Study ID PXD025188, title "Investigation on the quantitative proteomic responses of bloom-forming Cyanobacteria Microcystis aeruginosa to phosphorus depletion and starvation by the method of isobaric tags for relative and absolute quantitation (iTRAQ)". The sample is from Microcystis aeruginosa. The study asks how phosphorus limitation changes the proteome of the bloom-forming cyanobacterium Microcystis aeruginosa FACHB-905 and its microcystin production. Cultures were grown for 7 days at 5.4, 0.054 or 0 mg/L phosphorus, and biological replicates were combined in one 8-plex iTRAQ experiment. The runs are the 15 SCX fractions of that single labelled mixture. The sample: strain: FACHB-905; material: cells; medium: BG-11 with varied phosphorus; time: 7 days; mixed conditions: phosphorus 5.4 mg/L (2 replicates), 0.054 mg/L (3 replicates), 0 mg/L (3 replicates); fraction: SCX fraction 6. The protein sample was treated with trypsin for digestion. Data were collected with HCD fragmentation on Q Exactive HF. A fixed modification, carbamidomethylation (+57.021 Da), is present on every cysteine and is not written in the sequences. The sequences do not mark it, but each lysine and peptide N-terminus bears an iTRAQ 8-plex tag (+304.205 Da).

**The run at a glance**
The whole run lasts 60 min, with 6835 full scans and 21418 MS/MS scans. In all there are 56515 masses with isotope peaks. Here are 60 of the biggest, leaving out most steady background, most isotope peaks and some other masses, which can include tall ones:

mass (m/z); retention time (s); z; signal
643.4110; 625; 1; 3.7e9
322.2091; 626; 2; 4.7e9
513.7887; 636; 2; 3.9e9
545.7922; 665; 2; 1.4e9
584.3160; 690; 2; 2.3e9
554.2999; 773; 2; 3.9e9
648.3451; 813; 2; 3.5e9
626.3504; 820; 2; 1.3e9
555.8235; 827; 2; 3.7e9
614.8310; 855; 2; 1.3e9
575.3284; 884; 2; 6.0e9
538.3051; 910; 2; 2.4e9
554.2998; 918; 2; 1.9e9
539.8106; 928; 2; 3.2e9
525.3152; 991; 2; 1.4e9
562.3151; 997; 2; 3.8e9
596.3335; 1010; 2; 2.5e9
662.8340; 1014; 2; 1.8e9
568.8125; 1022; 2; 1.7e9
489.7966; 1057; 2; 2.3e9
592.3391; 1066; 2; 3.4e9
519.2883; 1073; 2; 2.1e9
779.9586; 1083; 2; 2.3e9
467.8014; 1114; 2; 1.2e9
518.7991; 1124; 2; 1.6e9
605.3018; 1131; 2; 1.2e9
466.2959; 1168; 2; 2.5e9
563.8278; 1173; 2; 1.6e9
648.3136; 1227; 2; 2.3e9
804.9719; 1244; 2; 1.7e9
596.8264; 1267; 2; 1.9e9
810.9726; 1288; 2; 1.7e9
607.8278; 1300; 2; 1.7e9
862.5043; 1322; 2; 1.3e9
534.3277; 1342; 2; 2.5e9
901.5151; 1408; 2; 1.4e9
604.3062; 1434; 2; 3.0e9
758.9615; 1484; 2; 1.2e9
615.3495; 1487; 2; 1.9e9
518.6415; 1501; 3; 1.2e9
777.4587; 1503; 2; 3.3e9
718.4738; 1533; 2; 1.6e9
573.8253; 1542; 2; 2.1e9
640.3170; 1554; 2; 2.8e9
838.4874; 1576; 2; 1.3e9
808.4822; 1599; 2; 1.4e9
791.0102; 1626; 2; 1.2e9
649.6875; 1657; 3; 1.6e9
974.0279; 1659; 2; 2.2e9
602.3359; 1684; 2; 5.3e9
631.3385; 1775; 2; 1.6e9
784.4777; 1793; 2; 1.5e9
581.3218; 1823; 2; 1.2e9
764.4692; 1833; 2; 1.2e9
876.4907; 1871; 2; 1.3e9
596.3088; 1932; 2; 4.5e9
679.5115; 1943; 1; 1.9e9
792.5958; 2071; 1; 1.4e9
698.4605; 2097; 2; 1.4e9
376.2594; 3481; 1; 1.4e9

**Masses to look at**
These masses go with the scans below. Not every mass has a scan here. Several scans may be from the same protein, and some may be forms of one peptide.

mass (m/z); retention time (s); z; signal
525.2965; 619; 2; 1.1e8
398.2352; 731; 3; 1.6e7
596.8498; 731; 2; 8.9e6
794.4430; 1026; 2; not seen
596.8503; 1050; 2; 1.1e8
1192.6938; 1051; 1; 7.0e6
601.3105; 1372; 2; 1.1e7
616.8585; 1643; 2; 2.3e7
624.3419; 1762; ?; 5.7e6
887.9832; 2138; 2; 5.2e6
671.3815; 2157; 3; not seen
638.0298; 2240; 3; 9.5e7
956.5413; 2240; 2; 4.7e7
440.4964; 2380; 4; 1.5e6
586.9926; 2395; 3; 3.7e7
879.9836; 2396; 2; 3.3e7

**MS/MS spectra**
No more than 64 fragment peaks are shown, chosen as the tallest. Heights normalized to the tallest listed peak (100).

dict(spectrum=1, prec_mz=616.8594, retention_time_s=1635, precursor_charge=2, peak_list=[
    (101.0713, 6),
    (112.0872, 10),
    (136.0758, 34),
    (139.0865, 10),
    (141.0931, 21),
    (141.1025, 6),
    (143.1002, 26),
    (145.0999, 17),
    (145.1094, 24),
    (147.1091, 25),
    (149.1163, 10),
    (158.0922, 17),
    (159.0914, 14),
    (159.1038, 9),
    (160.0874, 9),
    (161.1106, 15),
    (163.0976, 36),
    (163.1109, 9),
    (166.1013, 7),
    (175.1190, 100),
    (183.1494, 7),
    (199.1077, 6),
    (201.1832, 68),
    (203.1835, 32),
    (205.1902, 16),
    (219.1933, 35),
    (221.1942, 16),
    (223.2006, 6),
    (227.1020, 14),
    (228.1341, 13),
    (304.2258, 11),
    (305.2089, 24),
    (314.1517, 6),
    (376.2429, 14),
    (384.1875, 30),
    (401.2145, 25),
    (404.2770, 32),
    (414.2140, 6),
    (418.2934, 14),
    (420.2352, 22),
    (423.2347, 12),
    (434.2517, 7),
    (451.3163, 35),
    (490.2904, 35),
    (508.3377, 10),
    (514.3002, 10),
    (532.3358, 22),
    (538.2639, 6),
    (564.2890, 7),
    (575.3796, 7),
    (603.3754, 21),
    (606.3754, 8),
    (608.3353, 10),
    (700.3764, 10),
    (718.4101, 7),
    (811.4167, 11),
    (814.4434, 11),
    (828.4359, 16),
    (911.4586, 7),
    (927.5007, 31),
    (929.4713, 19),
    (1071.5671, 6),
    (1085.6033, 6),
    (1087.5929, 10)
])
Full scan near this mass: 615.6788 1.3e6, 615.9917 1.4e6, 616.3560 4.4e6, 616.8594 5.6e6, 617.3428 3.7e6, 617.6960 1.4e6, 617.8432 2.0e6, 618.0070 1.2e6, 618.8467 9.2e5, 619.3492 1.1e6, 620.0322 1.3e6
Peptide candidates:
1. VQWLPER isolated at M+1 - secure
From: Alpha-1,4 glucan phosphorylase (MAE_20180, B0JXL3)
Interpreted peaks: 101.0713 imm(Q), 112.0872 imm(R-NH3), 158.0922 y1-NH3+, 159.0914 imm(W), 175.1190 y1+, 384.1875 y3-NH3+, 401.2145 y3+, 404.2770 b1+, 514.3002 y4+, 532.3358 b2+, 700.3764 y5+, 718.4101 b3+, 811.4167 y6-NH3+, 828.4359 y6+

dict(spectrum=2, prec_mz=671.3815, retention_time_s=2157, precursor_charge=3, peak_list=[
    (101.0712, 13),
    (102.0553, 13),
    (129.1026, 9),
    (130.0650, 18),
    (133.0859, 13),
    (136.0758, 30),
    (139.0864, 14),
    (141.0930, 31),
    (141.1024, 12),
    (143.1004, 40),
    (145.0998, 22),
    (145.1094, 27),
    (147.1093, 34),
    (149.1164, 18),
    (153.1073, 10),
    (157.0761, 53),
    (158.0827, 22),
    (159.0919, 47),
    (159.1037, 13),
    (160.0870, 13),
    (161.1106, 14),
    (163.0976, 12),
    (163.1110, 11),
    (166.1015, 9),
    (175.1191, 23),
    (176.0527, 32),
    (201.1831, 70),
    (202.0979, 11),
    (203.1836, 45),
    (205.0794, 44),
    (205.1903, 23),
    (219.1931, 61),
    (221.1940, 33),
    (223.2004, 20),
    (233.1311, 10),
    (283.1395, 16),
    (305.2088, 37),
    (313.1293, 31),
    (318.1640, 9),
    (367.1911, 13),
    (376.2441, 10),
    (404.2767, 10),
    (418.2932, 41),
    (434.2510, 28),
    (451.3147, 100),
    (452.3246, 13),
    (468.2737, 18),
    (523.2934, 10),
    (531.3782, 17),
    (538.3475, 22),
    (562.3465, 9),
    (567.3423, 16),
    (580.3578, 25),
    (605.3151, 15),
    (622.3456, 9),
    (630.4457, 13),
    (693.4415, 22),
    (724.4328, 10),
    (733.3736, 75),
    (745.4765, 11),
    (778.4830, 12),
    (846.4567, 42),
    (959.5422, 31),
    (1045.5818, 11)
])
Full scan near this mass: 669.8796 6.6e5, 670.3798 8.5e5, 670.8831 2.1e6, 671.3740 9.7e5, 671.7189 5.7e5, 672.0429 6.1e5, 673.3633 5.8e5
Peptide candidates:
1. LLVDENGLEWSK isolated at M+1 - secure
From: Alpha-1,4 glucan phosphorylase (MAE_20180, B0JXL3)
Interpreted peaks: 102.0553 imm(E), 159.0919 imm(W), 305.2088 tag ion, 418.2932 b1+, 451.3147 y1+, 531.3782 b2+, 538.3475 y2+, 630.4457 b3+, 724.4328 y3+, 745.4765 b4+, 1045.5818 b7+

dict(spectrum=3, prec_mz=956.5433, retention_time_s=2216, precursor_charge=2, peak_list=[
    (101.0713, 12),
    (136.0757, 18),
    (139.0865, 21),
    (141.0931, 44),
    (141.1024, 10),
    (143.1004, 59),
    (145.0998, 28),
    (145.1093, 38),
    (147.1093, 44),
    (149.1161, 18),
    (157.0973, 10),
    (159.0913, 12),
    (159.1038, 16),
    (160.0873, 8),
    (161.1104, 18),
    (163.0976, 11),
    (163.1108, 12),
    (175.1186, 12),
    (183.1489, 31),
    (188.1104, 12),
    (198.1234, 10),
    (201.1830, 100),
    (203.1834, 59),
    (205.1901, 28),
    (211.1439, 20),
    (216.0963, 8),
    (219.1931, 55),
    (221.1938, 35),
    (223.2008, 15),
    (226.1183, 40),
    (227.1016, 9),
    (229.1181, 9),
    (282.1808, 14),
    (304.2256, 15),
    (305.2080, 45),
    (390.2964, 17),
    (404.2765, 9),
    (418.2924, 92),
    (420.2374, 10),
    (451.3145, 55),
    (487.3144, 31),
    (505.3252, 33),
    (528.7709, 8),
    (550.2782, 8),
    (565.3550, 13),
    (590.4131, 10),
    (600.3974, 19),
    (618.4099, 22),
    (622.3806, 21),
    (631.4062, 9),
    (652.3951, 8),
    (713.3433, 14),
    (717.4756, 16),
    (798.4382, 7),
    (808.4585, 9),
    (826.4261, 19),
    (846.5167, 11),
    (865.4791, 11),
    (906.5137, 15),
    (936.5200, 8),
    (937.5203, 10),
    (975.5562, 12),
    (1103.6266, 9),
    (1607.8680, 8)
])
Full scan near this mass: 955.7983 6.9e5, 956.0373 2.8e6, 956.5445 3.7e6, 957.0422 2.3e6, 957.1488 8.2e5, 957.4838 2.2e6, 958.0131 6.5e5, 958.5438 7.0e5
Peptide candidates:
1. LSIVEEAGWGNK isolated at M+1 - secure
From: Alpha-1,4 glucan phosphorylase (MAE_20180, B0JXL3)
Interpreted peaks: 159.0913 imm(W), 305.2080 tag ion, 390.2964 a1+, 418.2924 b1+, 451.3145 y1+, 487.3144 b2-H2O+, 505.3252 b2+, 565.3550 y2+, 590.4131 a3+, 600.3974 b3-H2O+, 618.4099 b3+, 622.3806 y3+, 717.4756 b4+, 808.4585 y4+, 846.5167 b5+, 865.4791 y5+, 936.5200 y6+, 937.5203 y6+ 13C, 975.5562 b6+, 1103.6266 b8+

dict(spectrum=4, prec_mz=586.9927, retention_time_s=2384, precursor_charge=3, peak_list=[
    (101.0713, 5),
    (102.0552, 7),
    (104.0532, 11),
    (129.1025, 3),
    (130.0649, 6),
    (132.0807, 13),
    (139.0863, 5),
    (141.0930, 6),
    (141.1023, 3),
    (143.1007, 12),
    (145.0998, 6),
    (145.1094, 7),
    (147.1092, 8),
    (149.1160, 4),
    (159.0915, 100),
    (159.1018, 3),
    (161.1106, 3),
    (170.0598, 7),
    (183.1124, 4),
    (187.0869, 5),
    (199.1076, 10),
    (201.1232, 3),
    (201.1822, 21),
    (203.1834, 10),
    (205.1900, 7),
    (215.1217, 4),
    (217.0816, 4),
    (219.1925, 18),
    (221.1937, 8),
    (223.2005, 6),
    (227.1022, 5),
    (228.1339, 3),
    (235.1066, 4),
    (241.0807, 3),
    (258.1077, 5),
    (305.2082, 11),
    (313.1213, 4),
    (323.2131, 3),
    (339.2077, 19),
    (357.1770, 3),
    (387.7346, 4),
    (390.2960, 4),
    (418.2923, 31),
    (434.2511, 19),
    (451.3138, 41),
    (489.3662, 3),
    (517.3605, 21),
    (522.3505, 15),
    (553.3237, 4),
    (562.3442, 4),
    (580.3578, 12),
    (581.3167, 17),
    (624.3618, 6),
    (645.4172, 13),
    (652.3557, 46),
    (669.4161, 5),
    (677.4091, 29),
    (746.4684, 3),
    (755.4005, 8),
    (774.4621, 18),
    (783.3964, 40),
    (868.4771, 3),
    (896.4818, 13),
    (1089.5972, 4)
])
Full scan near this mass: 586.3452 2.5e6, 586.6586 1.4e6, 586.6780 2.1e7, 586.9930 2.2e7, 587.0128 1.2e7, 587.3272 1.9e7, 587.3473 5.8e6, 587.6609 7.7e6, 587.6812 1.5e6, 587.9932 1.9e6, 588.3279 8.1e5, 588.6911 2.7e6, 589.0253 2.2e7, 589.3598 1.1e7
Peptide candidates:
1. EFAMLWPEK - secure
From: Alpha-1,4 glucan phosphorylase (MAE_20180, B0JXL3)
Interpreted peaks: 102.0552 imm(E), 104.0532 imm(M), 159.0915 imm(W), 199.1076 internal PE-CO, 227.1022 internal PE, 305.2082 tag ion, 339.2077 y3++, 434.2511 b1+, 451.3138 y1+, 553.3237 a2+, 562.3442 y2-H2O+, 580.3578 y2+, 581.3167 b2+, 624.3618 a3+, 652.3557 b3+, 677.4091 y3+, 755.4005 a4+, 783.3964 b4+, 896.4818 b5+, 1089.5972 y6-H2O+

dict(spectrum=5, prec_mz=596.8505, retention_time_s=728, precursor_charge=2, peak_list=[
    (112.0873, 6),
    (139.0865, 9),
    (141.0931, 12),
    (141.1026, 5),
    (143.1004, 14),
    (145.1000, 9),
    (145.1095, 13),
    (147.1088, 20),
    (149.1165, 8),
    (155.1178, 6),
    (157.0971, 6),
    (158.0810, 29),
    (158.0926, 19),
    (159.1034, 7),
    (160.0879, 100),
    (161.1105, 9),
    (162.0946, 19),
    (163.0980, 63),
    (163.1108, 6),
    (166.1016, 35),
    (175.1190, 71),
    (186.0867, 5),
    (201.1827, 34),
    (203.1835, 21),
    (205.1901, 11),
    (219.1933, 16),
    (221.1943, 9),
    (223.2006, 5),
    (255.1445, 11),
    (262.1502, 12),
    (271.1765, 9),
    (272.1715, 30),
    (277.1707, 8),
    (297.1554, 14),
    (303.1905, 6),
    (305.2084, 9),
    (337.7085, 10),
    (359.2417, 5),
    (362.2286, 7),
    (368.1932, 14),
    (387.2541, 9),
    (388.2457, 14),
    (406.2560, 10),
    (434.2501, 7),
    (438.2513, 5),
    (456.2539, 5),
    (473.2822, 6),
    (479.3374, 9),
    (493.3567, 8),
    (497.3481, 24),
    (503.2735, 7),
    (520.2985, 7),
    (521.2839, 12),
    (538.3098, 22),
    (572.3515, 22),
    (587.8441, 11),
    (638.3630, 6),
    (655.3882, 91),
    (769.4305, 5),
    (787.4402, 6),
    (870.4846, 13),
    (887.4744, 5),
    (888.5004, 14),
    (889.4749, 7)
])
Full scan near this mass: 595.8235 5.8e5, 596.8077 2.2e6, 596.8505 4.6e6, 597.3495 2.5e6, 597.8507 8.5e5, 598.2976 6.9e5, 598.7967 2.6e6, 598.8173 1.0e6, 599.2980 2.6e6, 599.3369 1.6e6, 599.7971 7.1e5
Peptide candidates:
1. TNTVNALR - secure
From: Alpha-1,4 glucan phosphorylase (MAE_20180, B0JXL3)
Interpreted peaks: 112.0873 imm(R-NH3), 158.0926 y1-NH3+, 175.1190 y1+, 271.1765 y2-NH3+, 359.2417 y3+, 406.2560 b1+, 456.2539 y4-NH3+, 473.2822 y4+, 503.2735 b2-NH3+, 520.2985 b2+, 572.3515 y5+, 587.8441 parent-H2O++, 655.3882 y6-H2O+, 769.4305 y7-H2O+, 787.4402 y7+

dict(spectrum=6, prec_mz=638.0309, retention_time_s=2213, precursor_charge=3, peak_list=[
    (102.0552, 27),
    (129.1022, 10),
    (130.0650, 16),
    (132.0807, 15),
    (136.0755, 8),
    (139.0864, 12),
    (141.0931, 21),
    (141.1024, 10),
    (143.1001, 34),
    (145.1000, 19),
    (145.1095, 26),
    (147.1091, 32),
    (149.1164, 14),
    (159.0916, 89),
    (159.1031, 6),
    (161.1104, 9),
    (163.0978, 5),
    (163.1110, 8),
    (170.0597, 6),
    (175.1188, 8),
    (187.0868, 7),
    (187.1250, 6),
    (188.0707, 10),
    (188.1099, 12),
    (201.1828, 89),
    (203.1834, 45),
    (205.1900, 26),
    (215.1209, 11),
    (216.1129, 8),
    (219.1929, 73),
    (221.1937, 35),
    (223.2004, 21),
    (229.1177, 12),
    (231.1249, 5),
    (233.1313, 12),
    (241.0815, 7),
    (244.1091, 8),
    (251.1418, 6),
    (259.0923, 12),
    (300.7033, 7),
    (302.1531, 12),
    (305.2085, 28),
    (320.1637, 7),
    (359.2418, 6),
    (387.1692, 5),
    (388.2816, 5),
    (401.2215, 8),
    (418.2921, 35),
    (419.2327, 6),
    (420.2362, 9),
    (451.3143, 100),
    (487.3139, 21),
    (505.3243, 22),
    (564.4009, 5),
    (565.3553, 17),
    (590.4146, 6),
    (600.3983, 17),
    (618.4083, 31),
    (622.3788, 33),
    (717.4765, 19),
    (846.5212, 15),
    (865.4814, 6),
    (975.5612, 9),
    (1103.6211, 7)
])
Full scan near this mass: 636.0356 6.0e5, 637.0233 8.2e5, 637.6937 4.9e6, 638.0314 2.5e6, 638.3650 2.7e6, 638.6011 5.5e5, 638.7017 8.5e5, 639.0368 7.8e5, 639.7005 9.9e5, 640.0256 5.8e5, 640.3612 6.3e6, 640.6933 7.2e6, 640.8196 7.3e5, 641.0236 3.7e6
Peptide candidates:
1. LSIVEEAGWGNK isolated at M+1 - secure
From: Alpha-1,4 glucan phosphorylase (MAE_20180, B0JXL3)
Interpreted peaks: 102.0552 imm(E), 159.0916 imm(W), 305.2085 tag ion, 418.2921 b1+, 451.3143 y1+, 487.3139 b2-H2O+, 505.3243 b2+, 565.3553 y2+, 590.4146 a3+, 600.3983 b3-H2O+, 618.4083 b3+, 622.3788 y3+, 717.4765 b4+, 846.5212 b5+, 865.4814 y5+, 975.5612 b6+, 1103.6211 b8+

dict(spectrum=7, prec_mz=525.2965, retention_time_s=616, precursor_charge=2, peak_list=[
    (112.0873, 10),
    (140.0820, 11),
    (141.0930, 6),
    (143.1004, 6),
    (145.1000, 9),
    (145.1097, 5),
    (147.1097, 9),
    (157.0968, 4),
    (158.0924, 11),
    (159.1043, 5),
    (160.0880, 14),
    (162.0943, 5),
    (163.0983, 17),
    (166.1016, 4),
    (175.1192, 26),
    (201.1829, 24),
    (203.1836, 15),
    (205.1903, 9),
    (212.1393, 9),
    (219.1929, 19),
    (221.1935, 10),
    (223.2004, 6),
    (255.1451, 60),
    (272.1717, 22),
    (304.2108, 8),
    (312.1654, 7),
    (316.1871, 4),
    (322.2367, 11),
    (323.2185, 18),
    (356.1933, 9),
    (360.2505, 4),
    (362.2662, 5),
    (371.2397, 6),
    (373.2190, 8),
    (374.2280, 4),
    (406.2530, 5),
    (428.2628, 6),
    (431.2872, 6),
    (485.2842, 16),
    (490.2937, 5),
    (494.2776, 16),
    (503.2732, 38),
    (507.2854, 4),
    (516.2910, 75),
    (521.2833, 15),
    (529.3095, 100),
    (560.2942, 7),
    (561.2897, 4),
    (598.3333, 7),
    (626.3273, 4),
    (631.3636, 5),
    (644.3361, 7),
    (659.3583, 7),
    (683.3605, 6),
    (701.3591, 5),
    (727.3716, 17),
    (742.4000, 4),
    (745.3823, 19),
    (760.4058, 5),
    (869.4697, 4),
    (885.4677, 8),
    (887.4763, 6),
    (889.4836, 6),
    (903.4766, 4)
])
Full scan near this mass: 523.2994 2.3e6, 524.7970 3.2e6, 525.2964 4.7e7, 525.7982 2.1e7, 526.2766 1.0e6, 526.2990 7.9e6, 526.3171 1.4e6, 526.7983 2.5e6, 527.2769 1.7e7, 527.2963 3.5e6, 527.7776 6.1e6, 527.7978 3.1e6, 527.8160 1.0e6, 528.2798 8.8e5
Peptide candidates:
1. TN[Deamidated]GVTPR - secure
From: Alpha-1,4 glucan phosphorylase (MAE_20180, B0JXL3)
Interpreted peaks: 112.0873 imm(R-NH3), 157.0968 internal GV, 158.0924 y1-NH3+, 175.1192 y1+, 255.1451 y2-NH3+, 272.1717 y2+, 356.1933 y3-NH3+, 373.2190 y3+, 503.2732 b2-H2O+, 516.2910 parent-H2O++, 521.2833 b2+, 529.3095 y5+, 560.2942 b3-H2O+, 626.3273 y6-H2O+, 644.3361 y6+

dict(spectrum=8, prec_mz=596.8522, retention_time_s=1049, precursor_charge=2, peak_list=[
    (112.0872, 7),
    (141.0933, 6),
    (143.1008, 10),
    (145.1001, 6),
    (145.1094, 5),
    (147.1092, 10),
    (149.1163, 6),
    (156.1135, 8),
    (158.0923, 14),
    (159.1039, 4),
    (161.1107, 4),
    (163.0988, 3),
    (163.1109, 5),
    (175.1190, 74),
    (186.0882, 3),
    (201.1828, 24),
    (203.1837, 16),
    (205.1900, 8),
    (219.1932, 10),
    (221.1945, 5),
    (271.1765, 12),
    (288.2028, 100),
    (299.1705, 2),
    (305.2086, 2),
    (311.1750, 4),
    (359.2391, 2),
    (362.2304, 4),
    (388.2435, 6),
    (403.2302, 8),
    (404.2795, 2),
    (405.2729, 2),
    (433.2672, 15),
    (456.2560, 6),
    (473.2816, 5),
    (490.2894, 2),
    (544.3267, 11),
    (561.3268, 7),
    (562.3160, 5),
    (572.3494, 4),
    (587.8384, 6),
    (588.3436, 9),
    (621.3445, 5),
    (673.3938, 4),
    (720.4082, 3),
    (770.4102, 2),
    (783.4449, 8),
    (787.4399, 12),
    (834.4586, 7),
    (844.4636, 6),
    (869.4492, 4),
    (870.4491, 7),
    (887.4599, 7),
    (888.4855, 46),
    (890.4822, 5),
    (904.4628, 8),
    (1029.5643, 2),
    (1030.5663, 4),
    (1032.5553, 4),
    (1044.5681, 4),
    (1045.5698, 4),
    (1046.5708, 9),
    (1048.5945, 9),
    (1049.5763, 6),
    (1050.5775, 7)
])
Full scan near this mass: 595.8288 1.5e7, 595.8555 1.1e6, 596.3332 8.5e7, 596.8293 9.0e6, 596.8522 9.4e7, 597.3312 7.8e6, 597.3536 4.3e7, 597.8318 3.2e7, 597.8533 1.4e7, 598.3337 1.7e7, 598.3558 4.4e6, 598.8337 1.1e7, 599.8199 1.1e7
The same precursor as scan 5, but 5 min later. Recurring here: scan 5's y1+, y3+, y4+, y5+ and y7+.
Peptide candidates:
1. TNTVNALR - secure
From: Alpha-1,4 glucan phosphorylase (MAE_20180, B0JXL3)
Interpreted peaks: 112.0872 imm(R-NH3), 158.0923 y1-NH3+, 175.1190 y1+, 186.0882 internal NA, 271.1765 y2-NH3+, 288.2028 y2+, 299.1705 internal NAL, 359.2391 y3+, 456.2560 y4-NH3+, 473.2816 y4+, 572.3494 y5+, 587.8384 parent-H2O++, 588.3436 parent-NH3++, 621.3445 b3+, 673.3938 y6+, 720.4082 b4+, 770.4102 y7-NH3+, 787.4399 y7+, 834.4586 b5+

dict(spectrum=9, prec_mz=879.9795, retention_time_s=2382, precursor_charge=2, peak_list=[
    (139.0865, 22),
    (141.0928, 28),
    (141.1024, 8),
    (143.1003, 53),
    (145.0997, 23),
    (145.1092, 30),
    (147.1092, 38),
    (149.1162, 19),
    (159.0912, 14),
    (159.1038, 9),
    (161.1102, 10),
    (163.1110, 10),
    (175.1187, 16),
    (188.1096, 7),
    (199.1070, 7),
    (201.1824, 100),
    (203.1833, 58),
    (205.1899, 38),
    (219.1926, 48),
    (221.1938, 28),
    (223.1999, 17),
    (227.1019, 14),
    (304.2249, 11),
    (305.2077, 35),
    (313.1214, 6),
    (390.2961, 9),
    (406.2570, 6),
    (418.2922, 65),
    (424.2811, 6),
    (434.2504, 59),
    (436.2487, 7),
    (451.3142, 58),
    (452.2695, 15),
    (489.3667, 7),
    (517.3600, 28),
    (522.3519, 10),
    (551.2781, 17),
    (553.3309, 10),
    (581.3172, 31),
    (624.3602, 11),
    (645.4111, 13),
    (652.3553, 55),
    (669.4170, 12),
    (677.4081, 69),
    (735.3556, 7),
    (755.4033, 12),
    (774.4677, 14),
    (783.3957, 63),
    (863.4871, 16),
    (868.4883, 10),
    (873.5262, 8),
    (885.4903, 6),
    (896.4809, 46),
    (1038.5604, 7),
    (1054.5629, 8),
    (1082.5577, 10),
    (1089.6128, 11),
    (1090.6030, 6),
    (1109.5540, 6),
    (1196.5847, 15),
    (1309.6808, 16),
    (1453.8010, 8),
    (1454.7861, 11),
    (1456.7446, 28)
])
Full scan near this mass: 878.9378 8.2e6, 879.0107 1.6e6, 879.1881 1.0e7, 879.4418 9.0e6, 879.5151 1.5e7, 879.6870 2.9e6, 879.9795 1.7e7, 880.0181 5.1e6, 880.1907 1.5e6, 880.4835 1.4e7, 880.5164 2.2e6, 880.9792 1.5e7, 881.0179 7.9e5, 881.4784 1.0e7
The same neutral mass as scan 4, in a different charge state and at about the same time. Recurring here: that scan's b1+, b2+, b3+, b4+, b5+, y1+ and y3+.
Peptide candidates:
1. EFAMLWPEK - probable
From: Alpha-1,4 glucan phosphorylase (MAE_20180, B0JXL3)
Interpreted peaks: 159.0912 imm(W), 305.2077 tag ion, 406.2570 a1+, 434.2504 b1+, 451.3142 y1+, 581.3172 b2+, 624.3602 a3+, 652.3553 b3+, 677.4081 y3+, 755.4033 a4+, 783.3957 b4+, 863.4871 y4+, 868.4883 a5+, 896.4809 b5+, 1054.5629 a6+, 1082.5577 b6+

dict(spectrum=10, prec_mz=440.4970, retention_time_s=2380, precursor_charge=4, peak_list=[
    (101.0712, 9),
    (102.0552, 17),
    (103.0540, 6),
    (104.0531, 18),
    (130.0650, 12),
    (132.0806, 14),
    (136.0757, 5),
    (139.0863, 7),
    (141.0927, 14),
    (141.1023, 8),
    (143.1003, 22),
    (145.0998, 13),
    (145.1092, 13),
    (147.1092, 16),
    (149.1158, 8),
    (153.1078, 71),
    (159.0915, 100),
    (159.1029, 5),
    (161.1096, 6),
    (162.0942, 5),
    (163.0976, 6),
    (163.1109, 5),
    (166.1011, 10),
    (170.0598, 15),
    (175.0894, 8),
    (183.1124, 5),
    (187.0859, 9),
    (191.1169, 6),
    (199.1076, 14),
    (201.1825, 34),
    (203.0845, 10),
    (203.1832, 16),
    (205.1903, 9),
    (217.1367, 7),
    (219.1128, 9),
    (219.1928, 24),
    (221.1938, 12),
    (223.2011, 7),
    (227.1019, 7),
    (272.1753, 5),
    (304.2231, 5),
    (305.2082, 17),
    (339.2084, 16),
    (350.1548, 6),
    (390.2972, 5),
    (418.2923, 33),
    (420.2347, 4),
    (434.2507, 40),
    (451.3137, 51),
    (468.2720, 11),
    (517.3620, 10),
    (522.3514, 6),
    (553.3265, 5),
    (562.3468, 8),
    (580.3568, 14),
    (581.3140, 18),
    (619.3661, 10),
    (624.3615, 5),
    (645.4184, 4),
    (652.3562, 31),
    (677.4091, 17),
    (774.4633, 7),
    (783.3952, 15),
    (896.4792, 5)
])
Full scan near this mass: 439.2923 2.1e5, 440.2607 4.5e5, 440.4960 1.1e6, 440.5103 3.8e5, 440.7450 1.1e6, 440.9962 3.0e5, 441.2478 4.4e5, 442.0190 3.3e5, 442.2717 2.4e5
The same neutral mass as scan 4, in a different charge state and at about the same time. Shared peaks include scan 4's b2+, b3+, b4+, b5+, y1+, y2+, y3+ and y3++.
Peptide candidates:
1. EFAMLWPEK - secure
From: Alpha-1,4 glucan phosphorylase (MAE_20180, B0JXL3)
Interpreted peaks: 102.0552 imm(E), 104.0531 imm(M), 159.0915 imm(W), 305.2082 tag ion, 339.2084 y3++, 434.2507 b1+, 451.3137 y1+, 553.3265 a2+, 562.3468 y2-H2O+, 580.3568 y2+, 581.3140 b2+, 624.3615 a3+, 652.3562 b3+, 677.4091 y3+, 783.3952 b4+, 896.4792 b5+

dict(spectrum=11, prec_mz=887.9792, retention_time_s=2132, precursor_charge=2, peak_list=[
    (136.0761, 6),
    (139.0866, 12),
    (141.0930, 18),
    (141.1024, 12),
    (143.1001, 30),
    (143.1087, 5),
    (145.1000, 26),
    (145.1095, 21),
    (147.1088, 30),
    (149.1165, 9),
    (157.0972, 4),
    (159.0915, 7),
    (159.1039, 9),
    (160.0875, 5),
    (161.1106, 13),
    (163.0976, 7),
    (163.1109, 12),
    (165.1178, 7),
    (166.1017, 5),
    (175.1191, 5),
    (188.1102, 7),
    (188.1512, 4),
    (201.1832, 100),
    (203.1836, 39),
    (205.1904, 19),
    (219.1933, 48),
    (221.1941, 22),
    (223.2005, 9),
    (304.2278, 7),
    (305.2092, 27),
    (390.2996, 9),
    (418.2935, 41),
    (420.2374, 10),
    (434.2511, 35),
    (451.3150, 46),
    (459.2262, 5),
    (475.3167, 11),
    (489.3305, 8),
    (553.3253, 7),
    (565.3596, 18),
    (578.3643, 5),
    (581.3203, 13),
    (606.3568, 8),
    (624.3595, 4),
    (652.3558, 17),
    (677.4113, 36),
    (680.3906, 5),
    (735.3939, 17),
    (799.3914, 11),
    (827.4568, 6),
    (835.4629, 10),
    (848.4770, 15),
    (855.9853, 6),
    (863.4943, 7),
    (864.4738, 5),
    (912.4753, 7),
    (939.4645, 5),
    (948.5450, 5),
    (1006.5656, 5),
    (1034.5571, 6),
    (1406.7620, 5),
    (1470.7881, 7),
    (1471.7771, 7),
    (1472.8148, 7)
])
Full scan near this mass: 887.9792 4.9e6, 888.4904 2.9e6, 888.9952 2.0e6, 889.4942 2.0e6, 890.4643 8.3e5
Relative to scan 10, this peptide measures about 15.98 Da heavier. Recurring here: that scan's b1+, b2+, b3+, y1+ and y3+. Shifted by that mass: that scan's b4+ to 799.3914, b5+ to 912.4753.
Peptide candidates:
1. EFAM[Oxidation]LWPEK - secure
From: Alpha-1,4 glucan phosphorylase (MAE_20180, B0JXL3)
Interpreted peaks: 159.0915 imm(W), 305.2092 tag ion, 434.2511 b1+, 451.3150 y1+, 553.3253 a2+, 581.3203 b2+, 624.3595 a3+, 652.3558 b3+, 677.4113 y3+, 735.3939 b4-CH4SO+, 799.3914 b4+, 848.4770 b5-CH4SO+, 855.9853 parent-CH4SO++, 863.4943 y4+, 912.4753 b5+, 1034.5571 b6-CH4SO+

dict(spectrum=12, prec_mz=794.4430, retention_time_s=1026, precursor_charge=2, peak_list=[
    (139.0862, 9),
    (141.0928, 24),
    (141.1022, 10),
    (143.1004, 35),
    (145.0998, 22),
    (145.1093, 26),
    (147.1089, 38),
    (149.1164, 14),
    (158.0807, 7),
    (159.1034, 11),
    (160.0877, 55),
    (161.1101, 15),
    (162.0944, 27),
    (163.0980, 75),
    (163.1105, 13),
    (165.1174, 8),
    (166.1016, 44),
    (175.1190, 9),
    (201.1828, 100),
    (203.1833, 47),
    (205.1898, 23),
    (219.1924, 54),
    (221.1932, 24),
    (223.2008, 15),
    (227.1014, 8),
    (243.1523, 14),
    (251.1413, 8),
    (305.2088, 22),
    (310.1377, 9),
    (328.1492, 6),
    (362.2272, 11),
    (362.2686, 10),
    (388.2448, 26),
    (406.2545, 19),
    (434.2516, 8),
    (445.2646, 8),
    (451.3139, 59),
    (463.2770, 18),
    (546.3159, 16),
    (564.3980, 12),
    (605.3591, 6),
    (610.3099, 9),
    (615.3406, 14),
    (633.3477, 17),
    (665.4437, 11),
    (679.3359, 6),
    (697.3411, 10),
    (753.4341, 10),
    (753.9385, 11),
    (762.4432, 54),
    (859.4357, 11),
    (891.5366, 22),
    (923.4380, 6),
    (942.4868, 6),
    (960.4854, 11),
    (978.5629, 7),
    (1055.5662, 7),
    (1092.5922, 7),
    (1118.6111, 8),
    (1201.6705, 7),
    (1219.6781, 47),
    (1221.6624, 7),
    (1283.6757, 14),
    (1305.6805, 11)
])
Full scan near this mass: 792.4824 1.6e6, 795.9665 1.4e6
Peptide candidates:
1. TGM[Oxidation]SPETLK - probable
From: Alpha-1,4 glucan phosphorylase (MAE_20180, B0JXL3)
Interpreted peaks: 305.2088 tag ion, 406.2545 b1+, 445.2646 b2-H2O+, 451.3139 y1+, 463.2770 b2+, 546.3159 b3-CH4SO+, 564.3980 y2+, 610.3099 b3+, 633.3477 b4-CH4SO+, 665.4437 y3+, 679.3359 b4-H2O+, 697.3411 b4+, 762.4432 parent-CH4SO++, 859.4357 b6-CH4SO+, 891.5366 y5+, 923.4380 b6+, 960.4854 b7-CH4SO+, 978.5629 y6+

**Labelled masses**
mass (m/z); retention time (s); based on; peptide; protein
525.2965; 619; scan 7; TN[Deamidated]GVTPR; Alpha-1,4 glucan phosphorylase (B0JXL3)
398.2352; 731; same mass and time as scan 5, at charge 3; TNTVNALR; Alpha-1,4 glucan phosphorylase (B0JXL3)
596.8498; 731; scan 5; TNTVNALR; Alpha-1,4 glucan phosphorylase (B0JXL3)
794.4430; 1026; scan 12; TGM[Oxidation]SPETLK; Alpha-1,4 glucan phosphorylase (B0JXL3)
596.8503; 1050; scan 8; TNTVNALR; Alpha-1,4 glucan phosphorylase (B0JXL3)
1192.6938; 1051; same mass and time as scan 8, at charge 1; TNTVNALR; Alpha-1,4 glucan phosphorylase (B0JXL3)
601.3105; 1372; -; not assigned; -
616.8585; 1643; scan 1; VQWLPER isolated at M+1; Alpha-1,4 glucan phosphorylase (B0JXL3)
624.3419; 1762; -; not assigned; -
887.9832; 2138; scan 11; EFAM[Oxidation]LWPEK; Alpha-1,4 glucan phosphorylase (B0JXL3)
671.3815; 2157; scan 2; LLVDENGLEWSK isolated at M+1; Alpha-1,4 glucan phosphorylase (B0JXL3)
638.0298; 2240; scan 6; LSIVEEAGWGNK isolated at M+1; Alpha-1,4 glucan phosphorylase (B0JXL3)
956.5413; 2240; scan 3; LSIVEEAGWGNK isolated at M+1; Alpha-1,4 glucan phosphorylase (B0JXL3)
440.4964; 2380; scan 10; EFAMLWPEK; Alpha-1,4 glucan phosphorylase (B0JXL3)
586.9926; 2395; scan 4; EFAMLWPEK; Alpha-1,4 glucan phosphorylase (B0JXL3)
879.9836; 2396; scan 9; EFAMLWPEK; Alpha-1,4 glucan phosphorylase (B0JXL3)

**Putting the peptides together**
- Scans 1, 2, 3, 4, 5, 6, 7, 8, 9, 10, 11 and 12: 7 peptides of Alpha-1,4 glucan phosphorylase (MAE_20180, B0JXL3). These scans cover residues 25-33, 223-229, 245-252, 354-365, 430-441, 474-482 and 487-493 of its 840 residues.